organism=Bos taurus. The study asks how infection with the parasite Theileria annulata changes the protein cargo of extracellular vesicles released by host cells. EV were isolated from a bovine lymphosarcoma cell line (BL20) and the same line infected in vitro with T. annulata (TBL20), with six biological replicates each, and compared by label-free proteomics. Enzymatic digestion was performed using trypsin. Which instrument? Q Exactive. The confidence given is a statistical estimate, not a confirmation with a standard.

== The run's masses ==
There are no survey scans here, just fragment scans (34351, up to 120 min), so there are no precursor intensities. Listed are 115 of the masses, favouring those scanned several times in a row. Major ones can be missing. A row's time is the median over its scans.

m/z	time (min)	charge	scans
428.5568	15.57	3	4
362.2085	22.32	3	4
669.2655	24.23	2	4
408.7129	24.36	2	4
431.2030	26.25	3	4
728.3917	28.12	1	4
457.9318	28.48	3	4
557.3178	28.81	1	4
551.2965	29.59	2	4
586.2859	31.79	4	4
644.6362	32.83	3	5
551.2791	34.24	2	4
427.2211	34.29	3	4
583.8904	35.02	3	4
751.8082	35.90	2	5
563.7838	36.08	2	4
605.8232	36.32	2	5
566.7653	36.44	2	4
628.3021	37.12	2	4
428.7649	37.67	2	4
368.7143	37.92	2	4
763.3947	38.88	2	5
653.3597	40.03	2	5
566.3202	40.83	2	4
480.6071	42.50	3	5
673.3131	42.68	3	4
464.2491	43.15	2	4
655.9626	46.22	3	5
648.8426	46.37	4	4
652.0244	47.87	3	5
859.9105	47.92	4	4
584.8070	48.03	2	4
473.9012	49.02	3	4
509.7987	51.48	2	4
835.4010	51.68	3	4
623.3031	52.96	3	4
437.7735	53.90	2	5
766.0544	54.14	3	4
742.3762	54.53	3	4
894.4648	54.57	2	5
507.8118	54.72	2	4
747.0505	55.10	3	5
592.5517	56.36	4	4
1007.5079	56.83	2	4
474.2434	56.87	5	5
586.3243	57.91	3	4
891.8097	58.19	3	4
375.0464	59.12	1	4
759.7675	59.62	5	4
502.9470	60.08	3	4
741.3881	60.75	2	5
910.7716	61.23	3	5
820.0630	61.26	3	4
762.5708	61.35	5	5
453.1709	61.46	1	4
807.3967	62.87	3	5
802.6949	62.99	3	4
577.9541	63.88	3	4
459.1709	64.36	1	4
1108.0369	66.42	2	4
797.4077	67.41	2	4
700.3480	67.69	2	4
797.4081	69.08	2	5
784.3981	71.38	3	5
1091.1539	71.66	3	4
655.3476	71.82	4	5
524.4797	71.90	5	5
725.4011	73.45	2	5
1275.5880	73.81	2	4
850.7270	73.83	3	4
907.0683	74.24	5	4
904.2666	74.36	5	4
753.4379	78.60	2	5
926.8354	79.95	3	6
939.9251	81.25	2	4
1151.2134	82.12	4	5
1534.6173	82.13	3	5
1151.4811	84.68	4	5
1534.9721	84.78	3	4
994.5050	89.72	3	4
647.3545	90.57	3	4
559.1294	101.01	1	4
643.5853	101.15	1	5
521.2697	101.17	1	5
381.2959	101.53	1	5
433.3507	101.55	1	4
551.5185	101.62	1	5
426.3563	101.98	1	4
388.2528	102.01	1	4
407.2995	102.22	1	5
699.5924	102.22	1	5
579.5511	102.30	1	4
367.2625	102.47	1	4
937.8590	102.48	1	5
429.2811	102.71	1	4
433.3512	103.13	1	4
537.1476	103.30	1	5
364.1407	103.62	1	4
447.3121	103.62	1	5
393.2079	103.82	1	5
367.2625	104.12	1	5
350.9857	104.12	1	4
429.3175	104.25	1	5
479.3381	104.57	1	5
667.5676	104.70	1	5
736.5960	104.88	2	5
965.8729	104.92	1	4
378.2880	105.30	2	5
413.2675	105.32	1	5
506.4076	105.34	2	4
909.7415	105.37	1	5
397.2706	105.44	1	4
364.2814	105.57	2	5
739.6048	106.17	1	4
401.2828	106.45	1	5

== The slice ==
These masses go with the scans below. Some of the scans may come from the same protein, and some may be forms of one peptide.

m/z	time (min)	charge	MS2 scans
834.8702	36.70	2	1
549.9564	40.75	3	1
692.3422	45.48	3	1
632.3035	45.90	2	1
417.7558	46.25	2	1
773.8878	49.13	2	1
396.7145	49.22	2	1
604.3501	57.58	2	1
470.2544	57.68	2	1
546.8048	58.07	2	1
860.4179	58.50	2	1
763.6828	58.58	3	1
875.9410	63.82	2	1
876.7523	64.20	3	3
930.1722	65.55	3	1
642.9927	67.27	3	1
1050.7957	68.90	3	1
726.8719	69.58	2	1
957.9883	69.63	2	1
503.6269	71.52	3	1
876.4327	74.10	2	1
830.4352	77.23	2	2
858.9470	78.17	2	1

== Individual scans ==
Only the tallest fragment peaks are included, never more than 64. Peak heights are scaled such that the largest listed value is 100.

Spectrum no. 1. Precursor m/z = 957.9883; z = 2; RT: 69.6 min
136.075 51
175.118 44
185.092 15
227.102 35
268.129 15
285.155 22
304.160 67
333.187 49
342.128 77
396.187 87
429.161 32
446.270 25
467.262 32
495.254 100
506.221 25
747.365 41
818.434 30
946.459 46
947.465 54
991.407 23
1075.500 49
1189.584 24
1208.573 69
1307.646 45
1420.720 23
Peptide: (-17.03)-QGVQVLVSTSDVSALDGTR
Assignment confidence: fairly high
Not ruled out: -
Ions assigned: 175.118 y1, 333.187 y3, 818.434 y8, 1208.573 y12, 1307.646 y13, 1420.720 y14, 268.129 b3, 396.187 b4, 495.254 b5, 467.262 a5, 285.155 internal GVQ

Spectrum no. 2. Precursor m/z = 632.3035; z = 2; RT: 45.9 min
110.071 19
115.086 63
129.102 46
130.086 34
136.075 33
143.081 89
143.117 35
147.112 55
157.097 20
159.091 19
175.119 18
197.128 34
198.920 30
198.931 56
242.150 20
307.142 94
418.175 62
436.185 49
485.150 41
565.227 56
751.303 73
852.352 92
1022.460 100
Peptide: AAVGLTWEEC(+57.02)K
Assignment confidence: high
Not ruled out: -
Ions assigned: 147.112 y1, 307.142 y2, 436.185 y3, 565.227 y4, 751.303 y5, 852.352 y6, 1022.460 y8, 143.081 b2, 242.150 b3, 129.102 y1-H2O, 130.086 y1-NH3, 418.175 y3-H2O, 115.086 a2, 157.097 internal VG, 159.091 imm. W

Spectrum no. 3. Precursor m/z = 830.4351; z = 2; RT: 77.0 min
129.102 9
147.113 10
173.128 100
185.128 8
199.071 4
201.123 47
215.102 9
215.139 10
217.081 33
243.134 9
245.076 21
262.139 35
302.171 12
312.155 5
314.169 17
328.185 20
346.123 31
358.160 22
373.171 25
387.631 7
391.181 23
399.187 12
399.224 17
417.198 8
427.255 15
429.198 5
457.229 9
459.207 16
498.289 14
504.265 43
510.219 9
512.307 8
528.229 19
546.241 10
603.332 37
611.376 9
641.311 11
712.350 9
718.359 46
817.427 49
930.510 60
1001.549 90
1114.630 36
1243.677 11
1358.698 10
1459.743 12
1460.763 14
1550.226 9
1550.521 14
Peptide: SLTDELALVDVLEDK
Assignment confidence: high
Not ruled out: -
Ions assigned: 147.113 y1, 262.139 y2, 391.181 y3, 504.265 y4, 603.332 y5, 718.359 y6, 817.427 y7, 930.510 y8, 1001.549 y9, 1114.630 y10, 1243.677 y11, 1358.698 y12, 1459.743 y13, 201.123 b2, 302.171 b3, 417.198 b4, 546.241 b5, 129.102 y1-H2O, 373.171 y3-H2O, 399.187 b4-H2O, 528.229 b5-H2O, 641.311 b6-H2O, 712.350 b7-H2O, 173.128 a2, 185.128 internal LA, 199.071 internal TD-H2O, 215.102 internal VD, 215.139 internal LT, 217.081 internal TD, 243.134 internal EL, 245.076 internal DE, 314.169 internal ELA, 328.185 internal LVD, 346.123 internal TDE, 358.160 internal DEL, 399.224 internal ALVD, 427.255 internal ELAL, 429.198 internal DELA, 457.229 internal DVLE, 459.207 internal LTDE

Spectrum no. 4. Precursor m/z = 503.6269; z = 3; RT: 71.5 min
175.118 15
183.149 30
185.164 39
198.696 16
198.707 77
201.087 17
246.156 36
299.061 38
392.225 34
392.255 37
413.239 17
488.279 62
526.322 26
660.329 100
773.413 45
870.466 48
Peptide: VLEALLPLGDLEAR
Assignment confidence: high
Not ruled out: -
Ions assigned: 175.118 y1, 246.156 y2, 488.279 y4, 660.329 y6, 773.413 y7, 870.466 y8, 413.239 b4, 526.322 b5, 185.164 a2, 201.087 internal EA

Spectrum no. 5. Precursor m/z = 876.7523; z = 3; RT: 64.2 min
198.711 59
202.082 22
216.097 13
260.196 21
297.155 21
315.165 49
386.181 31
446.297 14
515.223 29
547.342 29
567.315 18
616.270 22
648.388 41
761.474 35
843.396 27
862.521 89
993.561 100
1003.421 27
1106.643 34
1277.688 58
Peptide: TFHETLNC(+57.02)C(+57.02)GSNTLMTLTTSVLK
Assignment confidence: high
Not ruled out: -
Ions assigned: 260.196 y2, 446.297 y4, 547.342 y5, 648.388 y6, 761.474 y7, 862.521 y8, 993.561 y9, 1106.643 y10, 386.181 b3, 515.223 b4, 616.270 b5, 843.396 b7, 1003.421 b8, 202.082 internal SN, 216.097 internal NT

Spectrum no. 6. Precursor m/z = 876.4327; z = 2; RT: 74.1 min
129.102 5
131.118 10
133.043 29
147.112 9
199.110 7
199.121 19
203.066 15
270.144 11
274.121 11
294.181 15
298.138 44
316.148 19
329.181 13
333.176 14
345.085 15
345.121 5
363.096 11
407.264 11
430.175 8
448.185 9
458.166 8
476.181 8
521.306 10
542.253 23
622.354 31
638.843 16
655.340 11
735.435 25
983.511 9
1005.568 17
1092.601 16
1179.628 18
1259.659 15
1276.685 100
Peptide: N(+0.98)SLC(+57.02)PSSGNVITNLFK
Assignment confidence: high
Not ruled out: -
Ions assigned: 147.112 y1, 294.181 y2, 407.264 y3, 521.306 y4, 622.354 y5, 735.435 y6, 1005.568 y9, 1092.601 y10, 1179.628 y11, 1276.685 y12, 638.843 y12++, 203.066 b2, 316.148 b3, 476.181 b4, 129.102 y1-H2O, 1259.659 y12-NH3, 298.138 b3-H2O, 458.166 b4-H2O, 448.185 a4, 274.121 internal LC(+57.02), 329.181 internal ITN, 345.121 internal C(+57.02)PS, 542.253 internal PSSGNV, 133.043 imm. C(cam)

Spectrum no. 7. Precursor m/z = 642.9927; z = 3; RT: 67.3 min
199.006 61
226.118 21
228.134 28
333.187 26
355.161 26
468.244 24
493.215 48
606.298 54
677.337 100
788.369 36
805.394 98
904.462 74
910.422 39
Peptide: VGDPQELNGIVQALC(+57.02)GTR
Assignment confidence: fairly high
Not ruled out: -
Ions assigned: 333.187 y3, 493.215 y4, 606.298 y5, 677.337 y6, 805.394 y7, 904.462 y8, 910.422 b9, 788.369 y7-NH3, 226.118 internal PQ, 228.134 internal LN, 355.161 internal PQE, 468.244 internal PQEL

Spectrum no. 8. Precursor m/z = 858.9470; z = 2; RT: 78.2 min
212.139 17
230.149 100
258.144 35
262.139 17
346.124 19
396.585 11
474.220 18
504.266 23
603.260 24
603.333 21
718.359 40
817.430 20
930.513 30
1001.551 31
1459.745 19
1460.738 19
Compared with scan 3, the neutral mass is about 57.02 Da heavier. Recurring here: that scan's y2, y4, y5, y6, y7, y8, y9 and y13. Shifted by that mass: that scan's b2 to 258.144, b4 to 474.220, b5 to 603.260.
Peptide: (+57.02)-SLTDELALVDVLEDK
Assignment confidence: medium
Not ruled out: -
Ions assigned: 262.139 y2, 504.266 y4, 603.333 y5, 718.359 y6, 817.430 y7, 930.513 y8, 1001.551 y9, 1459.745 y13, 258.144 b2, 474.220 b4, 603.260 b5, 230.149 a2, 346.124 internal TDE, 1460.738 y13 iso1

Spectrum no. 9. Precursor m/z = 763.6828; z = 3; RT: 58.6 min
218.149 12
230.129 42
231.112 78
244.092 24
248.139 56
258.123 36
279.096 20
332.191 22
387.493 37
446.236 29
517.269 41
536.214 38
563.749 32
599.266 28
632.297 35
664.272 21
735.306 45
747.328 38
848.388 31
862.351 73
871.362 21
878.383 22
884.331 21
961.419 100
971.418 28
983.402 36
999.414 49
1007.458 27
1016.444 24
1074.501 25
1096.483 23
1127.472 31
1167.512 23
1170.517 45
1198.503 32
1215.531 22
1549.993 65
Peptide: QFYDQALQQAIVDDDANNAK plus a sodium ion in place of a proton (+21.982 Da), site not determined
Assignment confidence: fairly high
Not ruled out: -
Ions assigned: 218.149 y2, 332.191 y3, 446.236 y4, 517.269 y5, 632.297 y6, 747.328 y7, 862.351 y8, 961.419 y9, 1074.501 y10, 1007.458 y18++, 1016.444 b8, 1215.531 b10, 258.123 b2-H2O, 871.362 b7-NH3, 999.414 b8-NH3, 1127.472 b9-NH3, 1198.503 b10-NH3, 248.139 a2

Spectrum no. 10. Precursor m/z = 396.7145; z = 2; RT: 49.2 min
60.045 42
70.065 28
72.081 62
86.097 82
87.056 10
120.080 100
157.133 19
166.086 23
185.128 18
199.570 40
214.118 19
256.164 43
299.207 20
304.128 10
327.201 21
Peptide: LAAAVSNF
Assignment confidence: fairly high
Not ruled out: -
Ions assigned: 166.086 y1, 185.128 b2, 256.164 b3, 327.201 b4, 157.133 a2, 299.207 a4, 214.118 internal AAA, 60.045 imm. S, 72.081 imm. V, 86.097 imm. L/I, 87.056 imm. N, 120.080 imm. F

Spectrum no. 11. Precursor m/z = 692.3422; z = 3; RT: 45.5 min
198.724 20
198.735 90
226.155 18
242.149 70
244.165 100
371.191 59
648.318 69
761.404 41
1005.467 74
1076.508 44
Peptide: LQEISAQAGTADELTDSTPK
Assignment confidence: fairly high
Not ruled out: -
Ions assigned: 244.165 y2, 648.318 y6, 761.404 y7, 1005.467 y9, 1076.508 y10, 242.149 b2, 371.191 b3, 226.155 y2-H2O

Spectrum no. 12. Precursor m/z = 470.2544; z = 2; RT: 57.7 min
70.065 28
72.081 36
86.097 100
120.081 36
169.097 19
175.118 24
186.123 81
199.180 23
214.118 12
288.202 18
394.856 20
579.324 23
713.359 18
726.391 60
Peptide: NVFSGIFR
Assignment confidence: fairly high
Not ruled out: -
Ions assigned: 175.118 y1, 579.324 y5, 726.391 y6, 214.118 b2, 186.123 a2, 72.081 imm. V, 86.097 imm. L/I, 120.081 imm. F

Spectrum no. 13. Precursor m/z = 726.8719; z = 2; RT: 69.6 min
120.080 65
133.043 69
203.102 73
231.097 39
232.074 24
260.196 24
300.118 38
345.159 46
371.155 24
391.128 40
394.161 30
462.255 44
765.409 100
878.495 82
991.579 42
Peptide: TEC(+57.02)ALLGFVSDLK
Assignment confidence: high
Not ruled out: -
Ions assigned: 260.196 y2, 462.255 y4, 765.409 y7, 878.495 y8, 991.579 y9, 231.097 b2, 391.128 b3, 203.102 a2, 232.074 internal C(+57.02)A, 345.159 internal C(+57.02)AL, 120.080 imm. F, 133.043 imm. C(cam)

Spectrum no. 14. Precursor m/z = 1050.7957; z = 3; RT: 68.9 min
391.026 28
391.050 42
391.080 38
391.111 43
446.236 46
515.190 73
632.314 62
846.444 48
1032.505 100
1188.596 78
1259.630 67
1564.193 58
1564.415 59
Peptide: DPC(+57.02)AAPNEGFC(+57.02)SAGVQTEAGVADLTWVGDR
Assignment confidence: low
Not ruled out: -
Ions assigned: 446.236 y4, 632.314 y5, 846.444 y7, 1032.505 y9, 1188.596 y11, 1259.630 y12, 515.190 b5

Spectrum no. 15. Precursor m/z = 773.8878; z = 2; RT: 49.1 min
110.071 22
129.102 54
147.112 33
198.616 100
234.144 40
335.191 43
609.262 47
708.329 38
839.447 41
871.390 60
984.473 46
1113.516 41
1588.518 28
Peptide: (-17.03)-QSSVSHVYLEVTSK
Assignment confidence: high
Not ruled out: -
Ions assigned: 147.112 y1, 234.144 y2, 335.191 y3, 839.447 y7, 609.262 b6, 708.329 b7, 871.390 b8, 984.473 b9, 1113.516 b10, 129.102 y1-H2O, 110.071 imm. H

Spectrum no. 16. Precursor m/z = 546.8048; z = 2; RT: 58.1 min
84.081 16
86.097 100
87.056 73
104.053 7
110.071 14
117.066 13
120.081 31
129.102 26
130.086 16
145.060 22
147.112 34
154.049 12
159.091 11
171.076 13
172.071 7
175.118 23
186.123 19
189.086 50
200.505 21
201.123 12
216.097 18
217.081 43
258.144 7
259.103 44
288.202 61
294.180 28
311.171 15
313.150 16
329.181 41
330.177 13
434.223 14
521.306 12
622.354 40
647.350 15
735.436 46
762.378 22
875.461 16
Relative to scan 6, this peptide measures about 659.26 Da lighter. The peaks in common include scan 6's y1, y2, y4, y5 and y6.
Peptide: SGNVITNLFK
Assignment confidence: high
Not ruled out: -
Ions assigned: 147.112 y1, 294.180 y2, 521.306 y4, 622.354 y5, 735.436 y6, 145.060 b2, 259.103 b3, 129.102 y1-H2O, 130.086 y1-NH3, 117.066 a2, 311.171 internal ITN-H2O, 329.181 internal ITN, 84.081 imm. K-NH3, 86.097 imm. L/I, 87.056 imm. N, 120.081 imm. F

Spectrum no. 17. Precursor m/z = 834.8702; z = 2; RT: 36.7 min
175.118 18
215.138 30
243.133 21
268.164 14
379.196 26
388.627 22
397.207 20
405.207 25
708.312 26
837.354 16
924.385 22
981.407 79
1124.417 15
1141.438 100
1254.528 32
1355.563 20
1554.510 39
Peptide: ELATLC(+57.02)GSESTDTER
Assignment confidence: high
Not ruled out: -
Ions assigned: 175.118 y1, 405.207 y3, 708.312 y6, 837.354 y7, 924.385 y8, 981.407 y9, 1141.438 y10, 1254.528 y11, 1355.563 y12, 243.133 b2, 1124.417 y10-NH3, 397.207 b4-H2O, 215.138 a2

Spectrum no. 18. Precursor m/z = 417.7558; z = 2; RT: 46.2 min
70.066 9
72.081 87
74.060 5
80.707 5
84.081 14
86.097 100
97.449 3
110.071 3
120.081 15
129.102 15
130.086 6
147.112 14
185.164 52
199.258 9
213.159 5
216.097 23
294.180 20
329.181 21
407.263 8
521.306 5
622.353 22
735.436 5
Relative to scan 16, the neutral mass is about 258.10 Da lighter. Recurring here: scan 16's y1, y2, y4, y5 and y6.
Peptide: VITNLFK
Assignment confidence: high
Not ruled out: -
Ions assigned: 147.112 y1, 294.180 y2, 407.263 y3, 521.306 y4, 622.353 y5, 735.436 y6, 213.159 b2, 129.102 y1-H2O, 130.086 y1-NH3, 185.164 a2, 216.097 internal TN, 329.181 internal ITN, 72.081 imm. V, 74.060 imm. T, 84.081 imm. K-NH3, 86.097 imm. L/I, 120.081 imm. F

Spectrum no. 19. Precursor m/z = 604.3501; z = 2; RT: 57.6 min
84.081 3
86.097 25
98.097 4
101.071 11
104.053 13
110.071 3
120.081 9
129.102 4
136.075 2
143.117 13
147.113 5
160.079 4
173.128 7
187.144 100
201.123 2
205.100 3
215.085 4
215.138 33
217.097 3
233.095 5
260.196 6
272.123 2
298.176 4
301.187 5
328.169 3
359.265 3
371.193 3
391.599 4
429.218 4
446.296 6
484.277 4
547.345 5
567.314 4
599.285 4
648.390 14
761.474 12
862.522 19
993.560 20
Compared with scan 5, the neutral mass is about 1420.55 Da lighter. The peaks in common include that scan's y2, y4, y5, y6, y7, y8 and y9.
Peptide: TLMTLTTSVLK
Assignment confidence: high
Not ruled out: -
Ions assigned: 147.113 y1, 260.196 y2, 359.265 y3, 446.296 y4, 547.345 y5, 648.390 y6, 761.474 y7, 862.522 y8, 993.560 y9, 215.138 b2, 129.102 y1-H2O, 328.169 b3-H2O, 429.218 b4-H2O, 187.144 a2, 205.100 internal MT-CO, 215.085 internal MT-H2O, 233.095 internal MT, 84.081 imm. K-NH3, 86.097 imm. L/I, 104.053 imm. M

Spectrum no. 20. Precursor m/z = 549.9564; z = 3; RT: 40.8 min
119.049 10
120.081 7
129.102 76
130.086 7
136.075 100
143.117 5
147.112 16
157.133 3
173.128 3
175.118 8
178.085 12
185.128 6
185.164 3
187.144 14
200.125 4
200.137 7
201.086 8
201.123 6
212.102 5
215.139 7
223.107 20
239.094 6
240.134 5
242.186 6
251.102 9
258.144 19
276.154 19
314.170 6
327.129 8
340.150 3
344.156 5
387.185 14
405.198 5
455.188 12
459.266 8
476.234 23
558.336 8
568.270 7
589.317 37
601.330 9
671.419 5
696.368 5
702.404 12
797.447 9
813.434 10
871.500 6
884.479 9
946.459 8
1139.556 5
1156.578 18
Peptide: YSLKPNDQILAEEK
Assignment confidence: high
Not ruled out: -
Ions assigned: 147.112 y1, 276.154 y2, 405.198 y3, 476.234 y4, 589.317 y5, 702.404 y6, 1156.578 y10, 251.102 b2, 946.459 b8, 129.102 y1-H2O, 130.086 y1-NH3, 258.144 y2-H2O, 387.185 y3-H2O, 813.434 y7-NH3, 1139.556 y10-NH3, 223.107 a2, 157.133 internal LA-CO, 173.128 internal SL-CO, 185.128 internal LA, 201.086 internal AE, 201.123 internal SL, 212.102 internal PN, 242.186 internal LK, 314.170 internal LAE, 327.129 internal PND, 455.188 internal PNDQ, 568.270 internal PNDQI, 136.075 imm. Y
Probably co-isolated: EVEALVGQVR/2 at m/z 550.31, with 175.118 y1, 459.266 y4, 558.336 y5, 671.419 y6, 871.500 y8

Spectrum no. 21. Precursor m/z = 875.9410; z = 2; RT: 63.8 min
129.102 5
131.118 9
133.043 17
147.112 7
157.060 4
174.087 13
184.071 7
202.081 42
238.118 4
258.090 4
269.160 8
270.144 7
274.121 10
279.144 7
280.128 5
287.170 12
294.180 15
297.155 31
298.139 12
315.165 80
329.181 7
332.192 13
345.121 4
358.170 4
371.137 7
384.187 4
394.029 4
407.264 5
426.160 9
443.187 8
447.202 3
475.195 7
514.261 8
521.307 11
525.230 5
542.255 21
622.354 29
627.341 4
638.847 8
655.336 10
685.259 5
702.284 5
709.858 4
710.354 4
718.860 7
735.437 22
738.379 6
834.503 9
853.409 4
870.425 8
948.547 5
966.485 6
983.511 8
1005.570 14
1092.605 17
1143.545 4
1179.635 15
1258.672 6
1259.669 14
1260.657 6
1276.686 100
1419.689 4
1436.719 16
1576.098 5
Against scan 6, this peptide measures about 0.98 Da lighter. The peaks in common include scan 6's y4, y5, y6, y9, y10, y11, y12 and y12++. Shifted by that mass: scan 6's b2 to 202.081, b3 to 315.165, b4 to 475.195.
Peptide: NSLC(+57.02)PSSGNVITNLFK
Assignment confidence: high
Not ruled out: -
Ions assigned: 147.112 y1, 294.180 y2, 407.264 y3, 521.307 y4, 622.354 y5, 735.437 y6, 834.503 y7, 948.547 y8, 1005.570 y9, 1092.605 y10, 1179.635 y11, 1276.686 y12, 638.847 y12++, 1436.719 y13, 718.860 y13++, 202.081 b2, 315.165 b3, 475.195 b4, 129.102 y1-H2O, 1258.672 y12-H2O, 1259.669 y12-NH3, 1419.689 y13-NH3, 709.858 y13-H2O++, 710.354 y13-NH3++, 184.071 b2-H2O, 297.155 b3-H2O, 298.139 b3-NH3, 174.087 a2, 287.170 a3, 447.202 a4, 258.090 internal C(+57.02)P, 274.121 internal LC(+57.02), 329.181 internal ITN, 345.121 internal C(+57.02)PS, 358.170 internal SGNV, 443.187 internal PSSGN, 542.255 internal PSSGNV, 133.043 imm. C(cam)

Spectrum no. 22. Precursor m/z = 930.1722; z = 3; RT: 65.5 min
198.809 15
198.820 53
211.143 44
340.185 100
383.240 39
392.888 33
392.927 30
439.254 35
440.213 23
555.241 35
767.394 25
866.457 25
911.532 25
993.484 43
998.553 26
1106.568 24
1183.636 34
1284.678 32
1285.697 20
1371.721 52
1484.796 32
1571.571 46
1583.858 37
Peptide: PIEVPLNDDLVVLSTGQSSGLATVHVK
Assignment confidence: high
Not ruled out: -
Ions assigned: 383.240 y3, 911.532 y9, 998.553 y10, 1183.636 y12, 1284.678 y13, 1371.721 y14, 1484.796 y15, 1583.858 y16, 211.143 b2, 340.185 b3, 439.254 b4, 993.484 b9, 1106.568 b10, 440.213 internal PLND, 555.241 internal PLNDD

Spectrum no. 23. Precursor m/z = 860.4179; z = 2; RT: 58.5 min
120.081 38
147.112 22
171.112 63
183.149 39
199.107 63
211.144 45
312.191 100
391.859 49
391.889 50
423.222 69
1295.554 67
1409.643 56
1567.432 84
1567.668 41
Peptide: TPLLDEQEEEIFEK
Assignment confidence: fairly high
Not ruled out: -
Ions assigned: 147.112 y1, 423.222 y3, 1295.554 y10, 199.107 b2, 312.191 b3, 171.112 a2, 183.149 internal PL-CO, 211.144 internal PL, 120.081 imm. F

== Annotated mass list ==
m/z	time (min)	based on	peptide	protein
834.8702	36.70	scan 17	ELATLC(+57.02)GSESTDTER	MASP2
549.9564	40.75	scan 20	YSLKPNDQILAEEK	ADK
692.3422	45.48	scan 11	LQEISAQAGTADELTDSTPK	FASN
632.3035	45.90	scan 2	AAVGLTWEEC(+57.02)K	FASN
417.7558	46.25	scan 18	VITNLFK	CD81
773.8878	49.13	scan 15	(-17.03)-QSSVSHVYLEVTSK	Complement component 5 (A0A0F6QMJ3)
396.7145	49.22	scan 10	LAAAVSNF	SERPINF1
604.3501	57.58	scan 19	TLMTLTTSVLK	CD81
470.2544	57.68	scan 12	NVFSGIFR	ATP2B4
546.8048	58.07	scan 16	SGNVITNLFK	CD81
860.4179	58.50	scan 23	TPLLDEQEEEIFEK	ATP2B4
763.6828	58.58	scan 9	QFYDQALQQAIVDDDANNAK with a sodium ion in place of a proton (+21.982 Da) (unlocalised)	CD81
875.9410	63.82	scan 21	NSLC(+57.02)PSSGNVITNLFK	CD81
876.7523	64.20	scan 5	TFHETLNC(+57.02)C(+57.02)GSNTLMTLTTSVLK	CD81
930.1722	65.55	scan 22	PIEVPLNDDLVVLSTGQSSGLATVHVK	Complement component 5 (A0A0F6QMJ3)
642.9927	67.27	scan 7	VGDPQELNGIVQALC(+57.02)GTR	FASN
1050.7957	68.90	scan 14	DPC(+57.02)AAPNEGFC(+57.02)SAGVQTEAGVADLTWVGDR (uncertain)	WDR77, if the peptide is right
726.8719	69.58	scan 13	TEC(+57.02)ALLGFVSDLK	ATP2B4
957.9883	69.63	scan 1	(-17.03)-QGVQVLVSTSDVSALDGTR	a variant or close relative of FASN
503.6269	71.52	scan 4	VLEALLPLGDLEAR	FASN
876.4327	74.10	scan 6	N(+0.98)SLC(+57.02)PSSGNVITNLFK	CD81
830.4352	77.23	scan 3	SLTDELALVDVLEDK	LDHB
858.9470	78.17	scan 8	(+57.02)-SLTDELALVDVLEDK (uncertain)	LDHB, if the peptide is right

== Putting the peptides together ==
- Scans 1, 2, 4, 7 and 11: 5 peptides of Fatty acid synthase (FASN, Q71SP7) or of its close relatives.
- Scans 5, 6, 9, 16, 18, 19 and 21: 6 peptides of CD81 antigen (CD81, Q3ZCD0). These scans cover residues 125-144 and 149-187 of its 236 residues.
- Scans 12, 13 and 23: 3 peptides of Plasma membrane calcium-transporting ATPase 4 (ATP2B4, D3K0R6). These scans cover residues 535-547, 986-993 and 1145-1158 of its 1207 residues.
- Scans 15 and 22: 2 peptides of Complement component 5 (C5, A0A0F6QMJ3). These scans cover residues 96-109 and 1337-1363 of its 1677 residues.